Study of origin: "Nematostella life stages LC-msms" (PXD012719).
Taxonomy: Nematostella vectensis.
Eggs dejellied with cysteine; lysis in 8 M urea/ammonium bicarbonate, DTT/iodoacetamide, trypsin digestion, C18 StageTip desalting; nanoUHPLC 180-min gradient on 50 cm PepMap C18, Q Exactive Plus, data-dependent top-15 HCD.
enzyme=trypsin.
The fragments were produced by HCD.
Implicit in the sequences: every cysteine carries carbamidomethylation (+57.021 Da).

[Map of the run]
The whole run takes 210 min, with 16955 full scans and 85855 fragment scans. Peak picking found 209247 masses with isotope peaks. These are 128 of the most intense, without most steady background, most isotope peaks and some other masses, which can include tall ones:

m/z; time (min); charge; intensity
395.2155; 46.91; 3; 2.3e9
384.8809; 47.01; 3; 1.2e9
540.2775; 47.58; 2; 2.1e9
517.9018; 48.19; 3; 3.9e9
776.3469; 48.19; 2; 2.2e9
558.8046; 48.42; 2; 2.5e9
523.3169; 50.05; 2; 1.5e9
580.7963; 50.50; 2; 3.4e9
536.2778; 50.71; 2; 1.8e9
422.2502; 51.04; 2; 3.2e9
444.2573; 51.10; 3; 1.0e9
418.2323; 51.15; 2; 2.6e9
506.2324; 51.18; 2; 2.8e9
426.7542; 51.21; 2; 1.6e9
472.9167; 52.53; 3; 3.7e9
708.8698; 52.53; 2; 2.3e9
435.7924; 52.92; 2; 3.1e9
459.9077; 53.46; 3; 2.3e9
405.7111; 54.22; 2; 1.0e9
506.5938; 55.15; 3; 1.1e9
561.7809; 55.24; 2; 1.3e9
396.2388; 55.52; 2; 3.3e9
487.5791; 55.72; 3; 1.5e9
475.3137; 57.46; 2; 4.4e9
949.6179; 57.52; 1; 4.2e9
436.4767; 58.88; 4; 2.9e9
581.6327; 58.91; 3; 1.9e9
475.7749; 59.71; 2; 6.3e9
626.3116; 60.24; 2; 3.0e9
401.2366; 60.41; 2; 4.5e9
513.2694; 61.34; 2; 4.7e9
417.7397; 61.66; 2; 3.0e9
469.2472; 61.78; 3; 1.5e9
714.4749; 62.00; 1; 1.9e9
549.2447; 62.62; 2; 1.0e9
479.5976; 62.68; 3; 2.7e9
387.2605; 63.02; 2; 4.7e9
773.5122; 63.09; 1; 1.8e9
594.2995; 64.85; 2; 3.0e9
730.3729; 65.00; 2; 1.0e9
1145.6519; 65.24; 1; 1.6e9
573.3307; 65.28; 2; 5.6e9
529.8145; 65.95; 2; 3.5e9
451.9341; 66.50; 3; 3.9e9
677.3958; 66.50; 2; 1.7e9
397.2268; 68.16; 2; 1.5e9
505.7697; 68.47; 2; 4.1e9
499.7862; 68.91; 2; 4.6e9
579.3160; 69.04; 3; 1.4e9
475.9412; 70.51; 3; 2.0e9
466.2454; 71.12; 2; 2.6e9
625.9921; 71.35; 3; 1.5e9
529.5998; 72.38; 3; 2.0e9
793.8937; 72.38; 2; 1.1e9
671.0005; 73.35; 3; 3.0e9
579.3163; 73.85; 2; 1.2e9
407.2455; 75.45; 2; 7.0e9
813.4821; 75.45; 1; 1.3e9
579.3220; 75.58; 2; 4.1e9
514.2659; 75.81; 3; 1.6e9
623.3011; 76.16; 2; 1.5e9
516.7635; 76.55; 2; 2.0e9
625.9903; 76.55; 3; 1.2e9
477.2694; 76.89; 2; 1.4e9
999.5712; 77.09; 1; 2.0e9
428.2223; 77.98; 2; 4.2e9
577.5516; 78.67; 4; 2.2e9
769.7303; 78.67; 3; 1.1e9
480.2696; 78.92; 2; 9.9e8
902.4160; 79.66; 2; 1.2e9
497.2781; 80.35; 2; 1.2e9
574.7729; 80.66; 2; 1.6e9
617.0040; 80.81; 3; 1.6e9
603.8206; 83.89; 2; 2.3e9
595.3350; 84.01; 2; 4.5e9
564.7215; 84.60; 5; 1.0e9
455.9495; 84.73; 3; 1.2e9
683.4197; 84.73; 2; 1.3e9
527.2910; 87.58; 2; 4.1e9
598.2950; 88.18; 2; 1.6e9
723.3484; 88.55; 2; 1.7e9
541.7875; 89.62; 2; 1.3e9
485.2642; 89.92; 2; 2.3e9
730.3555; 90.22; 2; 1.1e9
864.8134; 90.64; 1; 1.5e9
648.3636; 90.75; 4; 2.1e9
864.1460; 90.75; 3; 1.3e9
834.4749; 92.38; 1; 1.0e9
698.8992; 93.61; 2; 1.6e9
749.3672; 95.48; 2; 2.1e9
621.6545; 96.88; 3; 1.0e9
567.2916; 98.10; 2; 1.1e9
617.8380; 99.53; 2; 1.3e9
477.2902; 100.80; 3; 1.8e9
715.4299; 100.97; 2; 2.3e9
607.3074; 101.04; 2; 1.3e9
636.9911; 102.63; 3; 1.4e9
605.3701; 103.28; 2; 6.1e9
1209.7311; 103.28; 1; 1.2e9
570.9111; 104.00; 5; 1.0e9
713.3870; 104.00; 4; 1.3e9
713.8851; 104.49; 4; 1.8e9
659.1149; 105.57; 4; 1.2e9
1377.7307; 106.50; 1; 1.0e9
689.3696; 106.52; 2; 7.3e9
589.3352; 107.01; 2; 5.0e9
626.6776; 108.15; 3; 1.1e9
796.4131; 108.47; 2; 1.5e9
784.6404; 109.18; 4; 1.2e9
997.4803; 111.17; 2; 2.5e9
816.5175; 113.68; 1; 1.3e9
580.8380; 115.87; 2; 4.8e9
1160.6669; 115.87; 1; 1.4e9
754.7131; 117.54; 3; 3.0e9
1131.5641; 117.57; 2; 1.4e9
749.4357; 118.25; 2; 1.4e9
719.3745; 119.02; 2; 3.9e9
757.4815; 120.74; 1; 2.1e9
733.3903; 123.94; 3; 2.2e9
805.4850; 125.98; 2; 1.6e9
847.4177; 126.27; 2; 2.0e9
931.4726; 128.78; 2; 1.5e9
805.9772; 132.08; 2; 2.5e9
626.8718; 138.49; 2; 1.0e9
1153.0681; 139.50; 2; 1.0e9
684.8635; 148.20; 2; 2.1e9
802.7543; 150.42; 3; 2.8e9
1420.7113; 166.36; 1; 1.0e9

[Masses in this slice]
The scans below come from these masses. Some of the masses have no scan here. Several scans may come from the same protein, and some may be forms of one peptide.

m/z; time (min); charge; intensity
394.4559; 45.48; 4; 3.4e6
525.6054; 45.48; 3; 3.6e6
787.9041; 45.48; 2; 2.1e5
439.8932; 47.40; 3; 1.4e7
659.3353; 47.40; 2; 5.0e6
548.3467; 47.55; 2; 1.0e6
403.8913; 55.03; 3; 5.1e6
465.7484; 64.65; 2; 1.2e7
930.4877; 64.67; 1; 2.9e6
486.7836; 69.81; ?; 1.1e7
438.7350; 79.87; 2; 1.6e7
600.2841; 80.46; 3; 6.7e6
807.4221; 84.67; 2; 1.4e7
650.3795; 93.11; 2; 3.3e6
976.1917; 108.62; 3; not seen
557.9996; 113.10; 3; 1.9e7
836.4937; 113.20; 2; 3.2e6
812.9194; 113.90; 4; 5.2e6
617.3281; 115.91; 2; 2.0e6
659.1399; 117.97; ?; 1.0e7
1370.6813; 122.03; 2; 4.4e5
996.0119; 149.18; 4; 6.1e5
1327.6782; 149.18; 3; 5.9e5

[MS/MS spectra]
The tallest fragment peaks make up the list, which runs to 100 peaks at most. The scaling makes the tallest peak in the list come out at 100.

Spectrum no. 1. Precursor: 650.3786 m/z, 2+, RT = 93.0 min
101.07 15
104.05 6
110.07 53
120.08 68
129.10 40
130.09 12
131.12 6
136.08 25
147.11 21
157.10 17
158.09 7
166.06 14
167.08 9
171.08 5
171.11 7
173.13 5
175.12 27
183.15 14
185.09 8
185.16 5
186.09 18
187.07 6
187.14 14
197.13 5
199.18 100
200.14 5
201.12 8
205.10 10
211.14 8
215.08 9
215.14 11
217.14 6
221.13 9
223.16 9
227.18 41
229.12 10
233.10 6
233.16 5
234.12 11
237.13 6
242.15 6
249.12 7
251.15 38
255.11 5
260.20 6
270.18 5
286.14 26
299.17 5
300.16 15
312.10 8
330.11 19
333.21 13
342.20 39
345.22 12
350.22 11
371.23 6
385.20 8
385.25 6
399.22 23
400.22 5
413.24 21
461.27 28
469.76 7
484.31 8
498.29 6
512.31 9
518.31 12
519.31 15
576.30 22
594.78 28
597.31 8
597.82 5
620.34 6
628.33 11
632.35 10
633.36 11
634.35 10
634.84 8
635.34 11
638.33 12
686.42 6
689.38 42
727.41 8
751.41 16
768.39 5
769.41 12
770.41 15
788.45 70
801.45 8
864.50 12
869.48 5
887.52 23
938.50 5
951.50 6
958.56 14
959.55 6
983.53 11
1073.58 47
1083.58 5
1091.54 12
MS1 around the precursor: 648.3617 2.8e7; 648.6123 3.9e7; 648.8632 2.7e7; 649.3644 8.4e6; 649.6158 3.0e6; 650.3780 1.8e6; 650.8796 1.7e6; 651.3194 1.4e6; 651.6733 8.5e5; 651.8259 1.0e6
Ranking:
1. LLDAVVLDGASVK (firm, 99%)
Source protein: Uncharacterized protein (NEMVEDRAFT_v1g241950, A7S0B2)
Peak annotations: 199.18 a2+, 788.45 y8+, 1073.58 y11+, 689.38 y7+, 227.18 b2+, 129.10 y1-H2O+, 342.20 b3+, 461.27 y5+, 286.14 int DAV, 399.22 int LDAV, 887.52 y9+, 576.30 y6+, 413.24 b4+, 147.11 y1+, 300.16 int LDA, 958.56 y10+, 333.21 y3+, 130.09 y1-NH3+, 385.25 a4+, 270.18 int AVV

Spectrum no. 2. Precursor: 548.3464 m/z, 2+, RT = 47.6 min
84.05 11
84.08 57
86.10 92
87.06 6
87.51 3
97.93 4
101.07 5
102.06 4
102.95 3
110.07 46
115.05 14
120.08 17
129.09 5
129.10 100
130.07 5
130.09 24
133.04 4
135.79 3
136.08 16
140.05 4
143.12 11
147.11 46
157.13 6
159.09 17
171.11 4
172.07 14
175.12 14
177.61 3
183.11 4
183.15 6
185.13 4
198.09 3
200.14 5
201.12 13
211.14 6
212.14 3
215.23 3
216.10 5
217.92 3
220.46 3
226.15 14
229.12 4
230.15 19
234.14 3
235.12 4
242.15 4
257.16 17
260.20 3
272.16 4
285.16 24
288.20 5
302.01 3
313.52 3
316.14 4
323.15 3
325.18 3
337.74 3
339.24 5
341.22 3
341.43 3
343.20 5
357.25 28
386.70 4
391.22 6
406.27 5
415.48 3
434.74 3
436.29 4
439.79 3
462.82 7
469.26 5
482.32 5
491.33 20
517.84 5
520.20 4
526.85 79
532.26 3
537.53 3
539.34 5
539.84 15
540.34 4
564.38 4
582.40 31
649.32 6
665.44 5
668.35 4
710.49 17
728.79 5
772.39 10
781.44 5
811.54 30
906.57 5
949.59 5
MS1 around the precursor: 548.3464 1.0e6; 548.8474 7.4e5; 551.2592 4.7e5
Ranking:
1. [+43.0058]-AGLTKPKPIK (good, 85%)
Source protein: Uncharacterized protein (NEMVEDRAFT_v1g241950, A7S0B2)
Peak annotations: 129.10 y1-H2O+, 86.10 imm L/I, 84.08 imm K-NH3, 147.11 y1+, 582.40 y5+, 811.54 y7+, 357.25 y3+, 130.09 y1-NH3+, 285.16 b3+, 491.33 y9++, 710.49 y6+, 257.16 a3+, 539.84 precursor-NH3++, 115.05 b1+, 172.07 b2+, 462.82 y8++, 87.06 a1+, 949.59 b9+, 539.34 precursor-H2O++, 482.32 y9-H2O++, 339.24 y3-H2O+, 406.27 y7++, 272.16 int GLT, 436.29 int PKPI, 260.20 y2+

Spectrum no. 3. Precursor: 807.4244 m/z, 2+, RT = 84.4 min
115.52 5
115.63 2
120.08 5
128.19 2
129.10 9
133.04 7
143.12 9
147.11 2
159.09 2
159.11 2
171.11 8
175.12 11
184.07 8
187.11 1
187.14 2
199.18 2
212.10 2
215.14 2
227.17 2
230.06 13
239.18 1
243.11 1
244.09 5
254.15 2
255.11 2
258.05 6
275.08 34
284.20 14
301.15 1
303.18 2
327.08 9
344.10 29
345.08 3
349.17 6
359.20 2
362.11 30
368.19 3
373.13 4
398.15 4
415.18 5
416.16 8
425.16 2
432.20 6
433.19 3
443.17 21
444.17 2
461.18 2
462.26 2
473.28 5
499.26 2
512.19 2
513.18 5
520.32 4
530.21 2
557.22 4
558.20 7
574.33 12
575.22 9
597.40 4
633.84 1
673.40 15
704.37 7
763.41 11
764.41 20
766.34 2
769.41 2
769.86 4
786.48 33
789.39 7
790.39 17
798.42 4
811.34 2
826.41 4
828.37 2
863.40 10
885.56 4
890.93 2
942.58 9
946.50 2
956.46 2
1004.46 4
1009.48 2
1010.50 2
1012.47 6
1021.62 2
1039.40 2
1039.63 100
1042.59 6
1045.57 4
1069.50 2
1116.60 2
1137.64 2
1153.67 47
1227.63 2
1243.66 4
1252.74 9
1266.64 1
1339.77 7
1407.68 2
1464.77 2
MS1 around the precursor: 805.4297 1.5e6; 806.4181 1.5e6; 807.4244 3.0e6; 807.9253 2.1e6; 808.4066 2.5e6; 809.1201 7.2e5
Ranking:
1. CNSVNPGVIVTGLQR (firm, 99%)
Source protein: Ketoreductase domain-containing protein (NEMVEDRAFT_v1g96329, A7RWS5)
Peak annotations: 1039.63 y10+, 1153.67 y11+, 275.08 b2+, 786.48 y7+, 362.11 b3+, 344.10 b3-H2O+, 443.17 b4-H2O+, 673.40 y6+, 574.33 y5+, 175.12 y1+, 143.12 int GL-CO, 1252.74 y12+, 575.22 b5+, 942.58 y9+, 171.11 int GL, 133.04 a1+, 558.20 b5-NH3+, 1339.77 y13+, 258.05 b2-NH3+, 473.28 y4+, 885.56 y8+, 520.32 y10++, 798.42 precursor-H2O++, 557.22 b5-H2O+, 433.19 a4+, 368.19 int VNPG, 345.08 b3-NH3+, 811.34 b8-NH3+, 159.11 int SV-CO, 461.18 b4+, 254.15 int PGV, 828.37 b8+, 212.10 int NP, 303.18 y2+, 1021.62 y10-H2O+, 187.11 int SV, 301.15 int NSV
Likely co-fragmented peptide: NQEQAVEIPFTPSR, 2+, precursor 808.40. Ions: 243.11 b2+, 359.20 y3+, 704.37 y6+, 946.50 y8+, 1045.57 y9+, 1116.60 y10+

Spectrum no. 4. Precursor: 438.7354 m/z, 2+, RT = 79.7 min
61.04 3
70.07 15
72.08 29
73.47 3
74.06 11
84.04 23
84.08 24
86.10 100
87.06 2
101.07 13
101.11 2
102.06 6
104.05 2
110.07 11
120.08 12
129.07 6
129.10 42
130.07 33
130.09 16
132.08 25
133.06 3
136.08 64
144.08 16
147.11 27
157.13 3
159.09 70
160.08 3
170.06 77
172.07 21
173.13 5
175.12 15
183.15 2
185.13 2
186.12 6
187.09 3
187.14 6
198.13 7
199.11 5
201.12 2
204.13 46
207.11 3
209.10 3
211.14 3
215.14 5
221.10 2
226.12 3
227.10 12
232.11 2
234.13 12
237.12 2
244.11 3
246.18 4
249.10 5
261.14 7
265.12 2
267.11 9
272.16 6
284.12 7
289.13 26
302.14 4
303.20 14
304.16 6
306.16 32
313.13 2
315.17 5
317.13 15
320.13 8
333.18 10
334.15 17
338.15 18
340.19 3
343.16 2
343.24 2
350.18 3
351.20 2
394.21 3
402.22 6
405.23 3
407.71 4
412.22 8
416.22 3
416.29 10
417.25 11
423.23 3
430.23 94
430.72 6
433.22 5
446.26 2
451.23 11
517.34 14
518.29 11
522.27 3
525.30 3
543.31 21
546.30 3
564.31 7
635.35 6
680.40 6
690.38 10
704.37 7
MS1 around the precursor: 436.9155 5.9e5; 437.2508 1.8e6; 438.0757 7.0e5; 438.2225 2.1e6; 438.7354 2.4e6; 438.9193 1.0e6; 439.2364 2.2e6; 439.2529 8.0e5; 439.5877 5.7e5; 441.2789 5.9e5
Ranking:
1. WFIPEGK (firm, 99%)
Source protein: Uncharacterized protein (NEMVEDRAFT_v1g241950, A7S0B2)
Peak annotations: 86.10 imm L/I, 430.23 y4+, 159.09 imm W, 204.13 y2+, 129.10 y1-H2O+, 306.16 a2+, 147.11 y1+, 84.08 imm K-NH3, 84.04 imm E-H2O, 543.31 y5+, 334.15 b2+, 130.09 y1-NH3+, 70.07 imm P, 120.08 imm F, 690.38 y6+, 333.18 y3+, 412.22 y4-H2O+, 284.12 int PEG, 186.12 y2-H2O+, 102.06 imm E, 272.16 y5++, 315.17 y3-H2O+, 525.30 y5-H2O+, 340.19 int IPE, 101.11 imm K
Likely co-fragmented peptide: EHALLAYTLGVK, 3+, precursor 438.92. Ions: 246.18 y2+, 267.11 b2+, 303.20 y3+, 338.15 b3+, 416.29 y4+, 451.23 b4+, 517.34 y5+, 564.31 b5+, 635.35 b6+, 680.40 y6+

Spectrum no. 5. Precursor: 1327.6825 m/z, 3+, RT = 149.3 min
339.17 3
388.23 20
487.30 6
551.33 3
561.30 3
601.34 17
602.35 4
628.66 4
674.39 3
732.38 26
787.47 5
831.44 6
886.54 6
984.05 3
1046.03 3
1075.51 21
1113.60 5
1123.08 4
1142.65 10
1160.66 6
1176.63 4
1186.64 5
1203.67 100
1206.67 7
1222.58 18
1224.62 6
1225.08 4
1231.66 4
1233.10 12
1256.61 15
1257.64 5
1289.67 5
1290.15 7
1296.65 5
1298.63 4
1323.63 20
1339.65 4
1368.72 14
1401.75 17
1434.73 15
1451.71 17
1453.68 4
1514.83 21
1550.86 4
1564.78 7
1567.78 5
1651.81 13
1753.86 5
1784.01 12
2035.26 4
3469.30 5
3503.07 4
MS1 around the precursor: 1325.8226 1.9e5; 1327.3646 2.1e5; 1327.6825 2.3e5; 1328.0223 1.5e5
Ranking:
1. FGKLDILVNCAGILPTGTIENTSLQTFDEVMNVNVR as its M+2 isotope (firm, 98%)
Source protein: Ketoreductase domain-containing protein (NEMVEDRAFT_v1g96329, A7RWS5)
Peak annotations: 732.38 y6+, 1514.83 b14+, 1075.51 y9+, 388.23 y3+, 1323.63 y11+, 1222.58 y10+, 1451.71 y12+, 1401.75 b13+, 601.34 y5+, 1651.81 y14+, 1233.10 y22++, 1564.78 y13+, 886.54 b8+, 487.30 y4+, 831.44 y7+, 1289.67 y23++, 787.47 b7+, 1231.66 b11+, 674.39 b6+, 561.30 b5+, 984.05 b19-NH3++

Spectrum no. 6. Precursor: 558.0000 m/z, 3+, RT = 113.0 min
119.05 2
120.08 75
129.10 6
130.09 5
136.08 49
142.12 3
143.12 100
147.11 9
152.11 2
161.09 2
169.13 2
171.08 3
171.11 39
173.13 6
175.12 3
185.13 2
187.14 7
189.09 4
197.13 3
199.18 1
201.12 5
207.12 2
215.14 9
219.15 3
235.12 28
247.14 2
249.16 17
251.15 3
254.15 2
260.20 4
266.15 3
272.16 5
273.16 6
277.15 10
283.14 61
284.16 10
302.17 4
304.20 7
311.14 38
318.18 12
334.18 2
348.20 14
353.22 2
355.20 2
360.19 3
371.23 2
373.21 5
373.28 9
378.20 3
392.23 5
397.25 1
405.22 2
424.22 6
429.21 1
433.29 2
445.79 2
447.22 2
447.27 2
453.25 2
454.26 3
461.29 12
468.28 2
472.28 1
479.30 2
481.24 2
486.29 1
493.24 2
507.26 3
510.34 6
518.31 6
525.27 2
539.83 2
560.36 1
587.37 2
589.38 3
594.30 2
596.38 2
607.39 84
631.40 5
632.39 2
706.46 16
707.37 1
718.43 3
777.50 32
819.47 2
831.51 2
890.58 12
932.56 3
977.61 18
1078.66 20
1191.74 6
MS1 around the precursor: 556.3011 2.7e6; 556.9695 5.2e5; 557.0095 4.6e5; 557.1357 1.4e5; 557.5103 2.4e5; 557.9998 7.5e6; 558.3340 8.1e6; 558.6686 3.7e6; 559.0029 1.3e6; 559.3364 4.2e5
Ranking:
1. AVFYLTSLAVPHLIK (firm, 99%)
Source protein: Ketoreductase domain-containing protein (NEMVEDRAFT_v1g96329, A7RWS5)
Peak annotations: 143.12 a2+, 607.39 y5+, 120.08 imm F, 283.14 int FY-CO, 136.08 imm Y, 171.11 b2+, 311.14 int FY, 777.50 y7+, 235.12 int PH, 1078.66 y10+, 977.61 y9+, 249.16 int YL-CO, 706.46 y6+, 348.20 int PHL, 890.58 y8+, 461.29 int PHLI, 318.18 b3+, 284.16 int LTS-H2O, 277.15 int YL, 373.28 y3+, 147.11 y1+, 215.14 int LT, 304.20 y5++, 187.14 y3++, 1191.74 y11+, 129.10 y1-H2O+, 510.34 y4+, 173.13 int SL-CO, 424.22 int FYL, 201.12 int SL, 272.16 int SLA, 373.21 int TSLA, 130.09 y1-NH3+, 260.20 y2+, 302.17 int LTS, 189.09 int TS, 378.20 int YLT, 360.19 int YLT-H2O, 251.15 int HL, 219.15 int VF-CO, 197.13 int VP, 171.08 int TS-H2O, 453.25 a4+, 161.09 int TS-CO, 525.27 int FYLT, 185.13 int LA, 539.83 y10++, 596.38 y11++, 247.14 int VF, 445.79 y8++, 481.24 b4+, 254.15 int SLA-H2O, 587.37 y11-H2O++, 405.22 int AVPH, 447.27 int VPHL, 169.13 int VP-CO, 371.23 int SLAV, 207.12 int PH-CO

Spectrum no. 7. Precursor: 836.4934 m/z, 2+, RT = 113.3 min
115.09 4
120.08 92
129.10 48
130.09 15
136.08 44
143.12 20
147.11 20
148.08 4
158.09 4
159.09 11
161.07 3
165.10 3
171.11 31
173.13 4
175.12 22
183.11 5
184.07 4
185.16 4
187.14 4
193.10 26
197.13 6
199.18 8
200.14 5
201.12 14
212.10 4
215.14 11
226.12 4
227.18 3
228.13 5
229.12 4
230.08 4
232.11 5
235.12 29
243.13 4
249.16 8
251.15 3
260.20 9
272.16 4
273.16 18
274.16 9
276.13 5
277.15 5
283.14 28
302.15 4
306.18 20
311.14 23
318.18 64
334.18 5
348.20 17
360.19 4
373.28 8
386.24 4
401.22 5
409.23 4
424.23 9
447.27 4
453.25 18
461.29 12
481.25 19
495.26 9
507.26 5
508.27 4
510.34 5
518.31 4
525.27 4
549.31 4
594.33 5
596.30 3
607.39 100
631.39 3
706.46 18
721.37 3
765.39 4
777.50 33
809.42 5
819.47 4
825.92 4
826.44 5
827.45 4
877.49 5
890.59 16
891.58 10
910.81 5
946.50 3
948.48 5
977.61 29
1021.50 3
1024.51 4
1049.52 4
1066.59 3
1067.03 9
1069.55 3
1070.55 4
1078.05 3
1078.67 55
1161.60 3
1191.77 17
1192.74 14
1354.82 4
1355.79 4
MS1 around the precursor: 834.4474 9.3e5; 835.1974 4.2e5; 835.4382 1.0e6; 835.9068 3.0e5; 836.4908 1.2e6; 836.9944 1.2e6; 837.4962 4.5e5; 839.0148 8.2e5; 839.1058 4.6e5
Same neutral mass as scan 6, in a different charge state and at about the same time. Shared peaks include that scan's y3+, y4+, y5+, y6+, y7+, y8+, y9+ and y10+.
Ranking:
1. AVFYLTSLAVPHLIK (firm, 99%)
Source protein: Ketoreductase domain-containing protein (NEMVEDRAFT_v1g96329, A7RWS5)
Peak annotations: 607.39 y5+, 120.08 imm F, 318.18 b3+, 1078.67 y10+, 129.10 y1-H2O+, 136.08 imm Y, 777.50 y7+, 171.11 b2+, 977.61 y9+, 235.12 int PH, 283.14 int FY-CO, 311.14 int FY, 143.12 a2+, 147.11 y1+, 481.25 b4+, 706.46 y6+, 453.25 a4+, 890.59 y8+, 130.09 y1-NH3+, 201.12 int SL, 461.29 int PHLI, 215.14 int LT, 424.23 int FYL, 260.20 y2+, 373.28 y3+, 249.16 int YL-CO, 199.18 int LI-CO, 197.13 int VP, 510.34 y4+, 594.33 b5+, 877.49 b8-H2O+, 277.15 int YL, 183.11 int SL-H2O, 187.14 int LT-CO, 1354.82 y12+, 173.13 int SL-CO, 525.27 int FYLT, 272.16 int SLA, 251.15 int HL, 227.18 int LI

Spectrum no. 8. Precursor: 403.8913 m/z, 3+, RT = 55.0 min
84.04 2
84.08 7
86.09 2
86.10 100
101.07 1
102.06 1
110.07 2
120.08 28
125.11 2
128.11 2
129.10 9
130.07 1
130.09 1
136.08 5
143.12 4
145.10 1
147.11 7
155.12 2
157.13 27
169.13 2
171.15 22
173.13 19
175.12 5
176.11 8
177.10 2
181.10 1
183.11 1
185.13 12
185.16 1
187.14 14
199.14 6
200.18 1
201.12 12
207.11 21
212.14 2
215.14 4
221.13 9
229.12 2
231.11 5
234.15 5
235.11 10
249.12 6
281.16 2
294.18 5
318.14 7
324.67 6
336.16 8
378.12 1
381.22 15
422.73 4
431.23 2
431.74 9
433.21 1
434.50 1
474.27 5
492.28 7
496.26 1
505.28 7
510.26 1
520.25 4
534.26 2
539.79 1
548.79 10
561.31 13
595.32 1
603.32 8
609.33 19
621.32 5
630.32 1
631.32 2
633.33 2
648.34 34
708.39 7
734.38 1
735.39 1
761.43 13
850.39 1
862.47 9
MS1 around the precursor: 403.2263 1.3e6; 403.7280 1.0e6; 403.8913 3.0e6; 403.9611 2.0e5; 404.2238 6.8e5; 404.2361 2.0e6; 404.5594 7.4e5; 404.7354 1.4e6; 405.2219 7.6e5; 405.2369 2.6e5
Ranking:
1. LSFTLSSGNRK (firm, 99%)
Source protein: GOLD domain-containing protein (NEMVEDRAFT_v1g185723, A7S4Z3)
Peak annotations: 86.10 imm L/I, 648.34 y6+, 120.08 imm F, 207.11 int SF-CO, 173.13 a2+, 381.22 y7++, 187.14 int TL-CO, 761.43 y7+, 561.31 y5+, 201.12 b2+, 235.11 int SF, 548.79 y10++, 862.47 y8+, 221.13 int FT-CO, 431.74 y8++, 129.10 y1-H2O+, 336.16 int SFT, 84.08 imm K-NH3, 505.28 y9++, 147.11 y1+, 318.14 int SFT-H2O, 249.12 int FT, 324.67 y6++, 231.11 int FT-H2O, 474.27 y4+, 215.14 int TL, 422.73 y8-H2O++, 281.16 y5++, 631.32 y6-NH3+, 431.23 b4-H2O+, 130.09 y1-NH3+, 496.26 y9-H2O++, 539.79 y10-H2O++, 183.11 b2-H2O+

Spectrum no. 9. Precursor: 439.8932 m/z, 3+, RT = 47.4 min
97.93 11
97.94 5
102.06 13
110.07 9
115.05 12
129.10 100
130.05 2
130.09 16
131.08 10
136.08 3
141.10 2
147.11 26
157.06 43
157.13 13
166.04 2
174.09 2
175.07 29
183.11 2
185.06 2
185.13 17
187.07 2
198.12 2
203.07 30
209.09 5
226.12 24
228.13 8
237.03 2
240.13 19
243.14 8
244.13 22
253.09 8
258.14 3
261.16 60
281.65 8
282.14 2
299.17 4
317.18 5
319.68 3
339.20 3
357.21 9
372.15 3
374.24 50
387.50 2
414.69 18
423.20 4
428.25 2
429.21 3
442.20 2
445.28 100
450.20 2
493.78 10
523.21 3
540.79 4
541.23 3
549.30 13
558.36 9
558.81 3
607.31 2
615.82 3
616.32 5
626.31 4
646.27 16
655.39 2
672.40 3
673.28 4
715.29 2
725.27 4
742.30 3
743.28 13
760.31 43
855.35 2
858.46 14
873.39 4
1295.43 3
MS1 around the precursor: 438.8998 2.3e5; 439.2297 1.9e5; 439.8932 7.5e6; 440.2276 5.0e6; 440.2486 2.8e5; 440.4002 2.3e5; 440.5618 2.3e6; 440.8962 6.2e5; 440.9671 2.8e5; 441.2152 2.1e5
Ranking:
1. SDEKGENIALNK (firm, 99%)
Source protein: Uncharacterized protein (NEMVEDRAFT_v1g241950, A7S0B2)
Peak annotations: 129.10 y1-H2O+, 445.28 y4+, 261.16 y2+, 374.24 y3+, 760.31 b7+, 203.07 b2+, 175.07 a2+, 147.11 y1+, 244.13 y2-NH3+, 240.13 int EK-H2O, 185.13 int IA, 646.27 b6+, 130.09 y1-NH3+, 858.46 y8+, 157.13 int IA-CO, 743.28 b7-NH3+, 102.06 imm E, 549.30 y10-H2O++, 493.78 y9++, 131.08 y2++, 357.21 y3-NH3+, 558.36 y5+, 228.13 int NI, 243.14 y2-H2O+, 299.17 int NIA, 873.39 b8+, 429.21 int KGEN, 615.82 y11++, 742.30 b7-H2O+, 258.14 int EK, 372.15 b7-NH3++, 672.40 y6+, 442.20 b4-H2O+, 428.25 y4-NH3+, 187.07 int GE, 607.31 y11-NH3++, 185.06 b2-H2O+

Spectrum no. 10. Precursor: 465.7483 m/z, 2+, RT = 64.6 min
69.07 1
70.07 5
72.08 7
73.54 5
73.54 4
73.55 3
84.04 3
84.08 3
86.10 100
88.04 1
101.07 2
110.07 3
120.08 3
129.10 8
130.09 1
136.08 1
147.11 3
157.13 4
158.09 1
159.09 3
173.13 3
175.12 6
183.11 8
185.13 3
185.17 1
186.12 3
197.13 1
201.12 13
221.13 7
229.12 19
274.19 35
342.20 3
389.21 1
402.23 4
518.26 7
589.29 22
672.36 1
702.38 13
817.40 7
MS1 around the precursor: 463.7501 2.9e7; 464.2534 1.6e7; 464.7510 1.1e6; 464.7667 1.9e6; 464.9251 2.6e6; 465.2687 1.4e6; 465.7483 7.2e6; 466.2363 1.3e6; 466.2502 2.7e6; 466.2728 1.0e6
Ranking:
1. LDIAEDVR (firm, 99%)
Source protein: deoxyhypusine synthase (NEMVEDRAFT_v1g172583, A7SNR4)
Peak annotations: 86.10 imm L/I, 274.19 y2+, 589.29 y5+, 229.12 b2+, 201.12 a2+, 702.38 y6+, 817.40 y7+, 72.08 imm V, 518.26 y4+, 175.12 y1+, 157.13 int IA-CO, 84.04 imm E-H2O, 185.13 int IA, 342.20 b3+, 389.21 y3+, 158.09 y1-NH3+, 88.04 imm D

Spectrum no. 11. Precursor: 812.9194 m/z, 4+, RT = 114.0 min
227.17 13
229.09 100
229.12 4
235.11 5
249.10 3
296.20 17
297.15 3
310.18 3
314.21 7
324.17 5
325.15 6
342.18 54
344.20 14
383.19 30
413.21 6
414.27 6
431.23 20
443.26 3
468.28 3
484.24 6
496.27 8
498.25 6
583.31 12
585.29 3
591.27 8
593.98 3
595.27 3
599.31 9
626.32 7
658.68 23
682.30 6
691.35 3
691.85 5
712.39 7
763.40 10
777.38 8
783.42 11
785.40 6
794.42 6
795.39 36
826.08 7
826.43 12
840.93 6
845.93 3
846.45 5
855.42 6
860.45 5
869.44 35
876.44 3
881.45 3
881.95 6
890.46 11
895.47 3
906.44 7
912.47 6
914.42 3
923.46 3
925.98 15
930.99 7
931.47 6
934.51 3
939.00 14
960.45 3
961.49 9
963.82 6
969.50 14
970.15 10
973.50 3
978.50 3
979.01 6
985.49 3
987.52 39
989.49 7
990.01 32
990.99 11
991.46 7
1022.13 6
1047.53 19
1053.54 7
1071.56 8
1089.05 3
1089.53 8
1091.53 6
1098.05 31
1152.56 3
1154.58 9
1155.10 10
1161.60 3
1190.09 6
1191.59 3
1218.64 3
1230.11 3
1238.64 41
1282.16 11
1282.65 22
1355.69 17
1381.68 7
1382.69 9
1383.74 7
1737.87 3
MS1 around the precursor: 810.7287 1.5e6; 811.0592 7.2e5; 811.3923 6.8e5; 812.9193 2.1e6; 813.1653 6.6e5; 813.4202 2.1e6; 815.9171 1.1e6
Ranking:
1. NNIPVFSPAITDGAIGDAIYFHSYRNPGLK as its M+1 isotope (firm, 99%)
Source protein: deoxyhypusine synthase (NEMVEDRAFT_v1g172583, A7SNR4)
Peak annotations: 229.09 b2+, 342.18 b3+, 1238.64 y23++, 869.44 b8+, 990.01 y18++, 1098.05 y20++, 1282.65 b24++, 431.23 int PVFS, 1047.53 y19++, 1355.69 y25++, 925.98 y16++, 969.50 y27+++, 344.20 int PVF, 1282.16 y24++, 783.42 y13++, 961.49 y17++, 1154.58 y21++, 1382.69 y11+ isotope, 599.31 int PVFSPA, 1089.53 y20-NH3++, 1071.56 y9+, 826.08 y23+++, 1053.54 y9-H2O+, 1381.68 y11+, 325.15 b3-NH3+, 414.27 y4+, 840.93 y14++, 1190.09 y22++, 860.45 y15-H2O++, 235.11 int FS, 691.85 y11++ isotope, 324.17 b3-H2O+, 1230.11 y23-NH3++, 1218.64 y10+, 934.51 y8+, 1089.05 y20-H2O++, 691.35 y11++, 923.46 b9-NH3+, 1737.87 y15+

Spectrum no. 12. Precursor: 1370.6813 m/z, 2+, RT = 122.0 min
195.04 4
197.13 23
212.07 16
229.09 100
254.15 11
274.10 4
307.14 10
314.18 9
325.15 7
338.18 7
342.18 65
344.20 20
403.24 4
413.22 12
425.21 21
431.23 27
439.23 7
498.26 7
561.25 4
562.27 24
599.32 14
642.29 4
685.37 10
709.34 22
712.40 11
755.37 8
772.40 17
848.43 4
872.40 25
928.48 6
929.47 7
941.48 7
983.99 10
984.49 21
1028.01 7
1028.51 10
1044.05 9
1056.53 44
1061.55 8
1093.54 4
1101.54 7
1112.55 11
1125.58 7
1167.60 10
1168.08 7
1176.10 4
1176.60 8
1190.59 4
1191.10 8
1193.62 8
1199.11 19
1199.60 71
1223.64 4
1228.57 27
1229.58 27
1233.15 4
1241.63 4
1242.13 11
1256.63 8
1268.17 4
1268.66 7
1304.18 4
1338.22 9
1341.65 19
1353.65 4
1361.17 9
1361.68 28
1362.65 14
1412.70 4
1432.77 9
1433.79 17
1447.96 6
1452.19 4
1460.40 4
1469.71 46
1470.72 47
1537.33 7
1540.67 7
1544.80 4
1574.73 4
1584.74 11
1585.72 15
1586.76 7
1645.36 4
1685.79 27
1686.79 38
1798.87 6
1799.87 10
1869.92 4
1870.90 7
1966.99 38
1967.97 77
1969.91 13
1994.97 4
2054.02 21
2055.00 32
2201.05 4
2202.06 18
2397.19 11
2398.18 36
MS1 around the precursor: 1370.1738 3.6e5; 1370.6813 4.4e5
Ranking:
1. NNIPVFSPAITDGAIGDAIYFHSYR as its M+2 isotope (firm, 99%)
Source protein: deoxyhypusine synthase (NEMVEDRAFT_v1g172583, A7SNR4)
Peak annotations: 229.09 b2+, 342.18 b3+, 1470.72 y13+ isotope, 1469.71 y13+, 1056.53 y8+, 1686.79 y15+ isotope, 1966.99 y18+, 2398.18 y22+ isotope, 1361.68 precursor-NH3++ isotope, 1229.58 y10+ isotope, 431.23 int PVFS, 1228.57 y10+, 1685.79 y15+, 872.40 y6+, 562.27 y4+, 197.13 int PV, 709.34 y5+, 2054.02 y19+, 984.49 y18++ isotope, 425.21 y3+, 344.20 int PVF, 1341.65 y11+, 1199.11 y22++, 2202.06 y20+ isotope, 772.40 b7+, 212.07 b2-NH3+, 599.32 int PVFSPA, 2397.19 y22+, 1584.74 y14+, 983.99 y18++, 685.37 b6+, 1799.87 y16+ isotope, 1361.17 precursor-NH3++, 314.18 a3+, 755.37 b7-NH3+, 1191.10 y22-NH3++ isotope, 498.26 int PAITD, 338.18 y2+, 439.23 b4+, 325.15 b3-NH3+, 1798.87 y16+, 1190.59 y22-NH3++, 274.10 int TDG, 1869.92 y17+, 1412.70 y12+, 2201.05 y20+

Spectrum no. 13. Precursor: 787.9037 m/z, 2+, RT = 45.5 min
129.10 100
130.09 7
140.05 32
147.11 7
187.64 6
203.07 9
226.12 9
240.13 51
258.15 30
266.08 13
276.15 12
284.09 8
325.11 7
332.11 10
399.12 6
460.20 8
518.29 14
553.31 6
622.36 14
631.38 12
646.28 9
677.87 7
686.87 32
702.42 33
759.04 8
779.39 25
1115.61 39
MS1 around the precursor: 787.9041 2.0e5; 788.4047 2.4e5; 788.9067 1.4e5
Compared with scan 9, this peptide measures about 257.14 Da heavier. Recurring here: scan 9's b2+, b6+ and y1+. Moved by the same mass, divided by the ion's charge: scan 9's y2+ to 518.29 (y4+ here), y3+ to 631.38 (y5+ here), y4+ to 702.42 (y6+ here), y8+ to 1115.61 (y10+ here), y9++ to 622.36 (y11++ here).
Ranking:
1. SDEKGENIALNKEK (firm, 99%)
Source protein: Uncharacterized protein (NEMVEDRAFT_v1g241950, A7S0B2)
Peak annotations: 129.10 y1-H2O+, 1115.61 y10+, 702.42 y6+, 686.87 y12++, 258.15 y2-H2O+, 779.39 precursor-NH3++, 518.29 y4+, 622.36 y11++, 276.15 y2+, 631.38 y5+, 332.11 b3+, 203.07 b2+, 646.28 b6+, 460.20 b4+, 147.11 y1+, 130.09 y1-NH3+, 677.87 y12-H2O++

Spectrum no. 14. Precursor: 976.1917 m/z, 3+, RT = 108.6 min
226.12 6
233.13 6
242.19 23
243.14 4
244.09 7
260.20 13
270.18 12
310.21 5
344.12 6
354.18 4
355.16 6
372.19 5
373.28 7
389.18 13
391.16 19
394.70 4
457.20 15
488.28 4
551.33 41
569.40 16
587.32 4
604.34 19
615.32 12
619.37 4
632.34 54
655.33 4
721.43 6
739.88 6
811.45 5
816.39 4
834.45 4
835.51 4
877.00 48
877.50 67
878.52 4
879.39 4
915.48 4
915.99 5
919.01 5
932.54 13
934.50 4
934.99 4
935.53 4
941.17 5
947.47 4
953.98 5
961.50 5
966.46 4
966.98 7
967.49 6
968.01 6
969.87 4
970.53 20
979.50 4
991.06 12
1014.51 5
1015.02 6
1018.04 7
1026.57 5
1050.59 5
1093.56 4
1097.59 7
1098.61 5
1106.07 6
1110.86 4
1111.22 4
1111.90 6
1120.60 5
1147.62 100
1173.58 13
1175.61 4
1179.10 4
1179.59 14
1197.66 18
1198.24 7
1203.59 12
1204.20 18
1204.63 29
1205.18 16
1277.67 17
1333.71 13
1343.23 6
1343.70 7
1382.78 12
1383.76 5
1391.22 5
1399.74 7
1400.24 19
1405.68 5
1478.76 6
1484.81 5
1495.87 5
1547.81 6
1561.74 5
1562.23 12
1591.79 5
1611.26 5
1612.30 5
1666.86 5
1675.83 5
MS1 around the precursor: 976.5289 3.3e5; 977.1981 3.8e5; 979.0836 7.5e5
Ranking:
1. KNEFIPTDLDIRPAPGETSQFPVLIK as its M+1 isotope (good, 85%)
Source protein: Peptidase M16 middle/third domain-containing protein (NEMVEDRAFT_v1g148988, A7T7K7)
Peak annotations: 1147.62 y21++, 877.50 y16++ isotope, 632.34 b5+, 877.00 y16++, 242.19 y2-H2O+, 604.34 a5+, 391.16 int NEF, 569.40 y5+, 260.20 y2+, 1173.58 b10+, 615.32 b5-NH3+, 991.06 y18++, 373.28 y3+, 226.12 b2-NH3+, 355.16 b3-NH3+, 310.21 int PVL, 372.19 b3+, 354.18 b3-H2O+, 1179.10 b21++, 243.14 b2+, 969.87 precursor-H2O+++, 655.33 int PTDLDI

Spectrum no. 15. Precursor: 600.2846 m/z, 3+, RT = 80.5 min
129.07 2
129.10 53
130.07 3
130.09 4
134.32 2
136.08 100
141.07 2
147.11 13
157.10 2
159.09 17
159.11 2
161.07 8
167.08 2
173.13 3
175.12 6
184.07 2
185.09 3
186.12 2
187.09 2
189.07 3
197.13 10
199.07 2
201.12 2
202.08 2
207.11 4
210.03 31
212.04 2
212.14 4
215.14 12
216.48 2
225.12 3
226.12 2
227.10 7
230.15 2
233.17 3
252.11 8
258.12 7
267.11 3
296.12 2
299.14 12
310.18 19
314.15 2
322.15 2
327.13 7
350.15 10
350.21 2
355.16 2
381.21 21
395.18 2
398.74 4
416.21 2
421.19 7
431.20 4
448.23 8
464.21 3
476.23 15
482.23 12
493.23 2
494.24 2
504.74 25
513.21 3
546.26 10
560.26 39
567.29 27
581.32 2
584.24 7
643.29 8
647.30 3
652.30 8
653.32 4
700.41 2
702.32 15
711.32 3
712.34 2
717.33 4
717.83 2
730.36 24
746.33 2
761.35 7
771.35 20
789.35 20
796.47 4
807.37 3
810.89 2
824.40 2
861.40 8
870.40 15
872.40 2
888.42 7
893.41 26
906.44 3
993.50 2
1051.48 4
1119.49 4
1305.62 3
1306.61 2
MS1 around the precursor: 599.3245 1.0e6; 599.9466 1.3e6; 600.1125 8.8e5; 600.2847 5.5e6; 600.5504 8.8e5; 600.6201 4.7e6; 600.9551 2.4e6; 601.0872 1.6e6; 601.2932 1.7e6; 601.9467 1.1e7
Ranking:
1. EINHPESVYYWAYK (firm, 99%)
Source protein: deoxyhypusine synthase (NEMVEDRAFT_v1g172583, A7SNR4)
Peak annotations: 136.08 imm Y, 129.10 y1-H2O+, 567.29 y4+, 893.41 y6+, 730.36 y5+, 381.21 y3+, 789.35 b7-H2O+, 310.18 y2+, 159.09 imm W, 476.23 b4-H2O+, 702.32 b6-H2O+, 147.11 y1+, 299.14 int YY-CO, 215.14 a2+, 350.15 int YW, 252.11 int NH, 421.19 int YWA, 227.10 int PE, 888.42 b8-H2O+, 258.12 int WA, 327.13 int YY, 130.09 y1-NH3+, 1051.48 b9-H2O+, 653.32 y10++, 225.12 b2-H2O+, 807.37 b7+, 906.44 b8+, 1305.62 y10+, 513.21 int YYW, 494.24 b4+, 395.18 b7-H2O++

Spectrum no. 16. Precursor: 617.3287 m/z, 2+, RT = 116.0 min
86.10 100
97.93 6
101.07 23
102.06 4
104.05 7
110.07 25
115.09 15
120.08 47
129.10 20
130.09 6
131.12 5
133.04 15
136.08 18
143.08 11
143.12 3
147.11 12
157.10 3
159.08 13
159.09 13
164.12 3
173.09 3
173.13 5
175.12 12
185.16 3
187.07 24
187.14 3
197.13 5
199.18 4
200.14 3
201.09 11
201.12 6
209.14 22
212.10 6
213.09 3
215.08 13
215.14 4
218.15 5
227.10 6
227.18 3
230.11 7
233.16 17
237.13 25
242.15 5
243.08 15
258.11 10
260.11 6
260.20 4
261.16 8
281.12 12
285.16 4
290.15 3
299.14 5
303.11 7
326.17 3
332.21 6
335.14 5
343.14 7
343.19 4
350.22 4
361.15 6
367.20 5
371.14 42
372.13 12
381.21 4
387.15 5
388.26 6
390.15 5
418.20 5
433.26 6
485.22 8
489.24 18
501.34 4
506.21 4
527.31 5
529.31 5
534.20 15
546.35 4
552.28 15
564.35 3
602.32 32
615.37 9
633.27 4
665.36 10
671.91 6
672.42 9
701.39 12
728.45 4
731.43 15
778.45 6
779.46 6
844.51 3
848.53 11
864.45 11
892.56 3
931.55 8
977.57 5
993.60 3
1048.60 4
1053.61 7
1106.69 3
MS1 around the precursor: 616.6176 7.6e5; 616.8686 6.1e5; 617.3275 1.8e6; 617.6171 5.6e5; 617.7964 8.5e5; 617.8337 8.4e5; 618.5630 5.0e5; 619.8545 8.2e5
Ranking: no reliable match

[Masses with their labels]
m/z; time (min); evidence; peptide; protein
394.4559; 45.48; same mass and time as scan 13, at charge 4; SDEKGENIALNKEK; Uncharacterized protein (A7S0B2)
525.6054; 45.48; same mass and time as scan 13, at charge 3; SDEKGENIALNKEK; Uncharacterized protein (A7S0B2)
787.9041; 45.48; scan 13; SDEKGENIALNKEK; Uncharacterized protein (A7S0B2)
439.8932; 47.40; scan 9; SDEKGENIALNK; Uncharacterized protein (A7S0B2)
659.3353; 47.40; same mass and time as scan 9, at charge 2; SDEKGENIALNK; Uncharacterized protein (A7S0B2)
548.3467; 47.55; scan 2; [+43.0058]-AGLTKPKPIK; Uncharacterized protein (A7S0B2)
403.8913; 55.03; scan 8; LSFTLSSGNRK; GOLD domain-containing protein (A7S4Z3)
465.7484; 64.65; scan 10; LDIAEDVR; deoxyhypusine synthase (A7SNR4)
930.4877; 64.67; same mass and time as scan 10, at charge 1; LDIAEDVR; deoxyhypusine synthase (A7SNR4)
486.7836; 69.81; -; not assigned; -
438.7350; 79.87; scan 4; WFIPEGK; Uncharacterized protein (A7S0B2)
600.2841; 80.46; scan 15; EINHPESVYYWAYK; deoxyhypusine synthase (A7SNR4)
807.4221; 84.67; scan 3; CNSVNPGVIVTGLQR; Ketoreductase domain-containing protein (A7RWS5)
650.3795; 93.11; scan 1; LLDAVVLDGASVK; Uncharacterized protein (A7S0B2)
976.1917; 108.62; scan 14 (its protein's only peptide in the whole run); KNEFIPTDLDIRPAPGETSQFPVLIK as its M+1 isotope; Peptidase M16 middle/third domain-containing protein (A7T7K7) (rests on one peptide)
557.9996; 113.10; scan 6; AVFYLTSLAVPHLIK; Ketoreductase domain-containing protein (A7RWS5)
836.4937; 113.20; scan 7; AVFYLTSLAVPHLIK; Ketoreductase domain-containing protein (A7RWS5)
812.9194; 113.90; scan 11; NNIPVFSPAITDGAIGDAIYFHSYRNPGLK as its M+1 isotope; deoxyhypusine synthase (A7SNR4)
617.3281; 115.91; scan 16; not assigned; -
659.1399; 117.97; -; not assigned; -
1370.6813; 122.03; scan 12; NNIPVFSPAITDGAIGDAIYFHSYR as its M+2 isotope; deoxyhypusine synthase (A7SNR4)
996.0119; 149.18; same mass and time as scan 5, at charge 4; FGKLDILVNCAGILPTGTIENTSLQTFDEVMNVNVR as its M+2 isotope; Ketoreductase domain-containing protein (A7RWS5)
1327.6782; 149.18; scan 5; FGKLDILVNCAGILPTGTIENTSLQTFDEVMNVNVR as its M+2 isotope; Ketoreductase domain-containing protein (A7RWS5)

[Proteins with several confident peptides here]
- Scans 1, 2, 4, 9 and 13: 5 peptides of Uncharacterized protein (NEMVEDRAFT_v1g241950, A7S0B2). These scans cover residues 73-85, 91-97, 121-134 and 145-154 of its 157 residues.
- Scans 3, 5, 6 and 7: 3 peptides of Ketoreductase domain-containing protein (NEMVEDRAFT_v1g96329, A7RWS5). These scans cover residues 76-126 and 174-188 of its 252 residues.
- Scans 10, 11, 12 and 15: 4 peptides of deoxyhypusine synthase (NEMVEDRAFT_v1g172583, A7SNR4). These scans cover residues 213-264 of its 366 residues.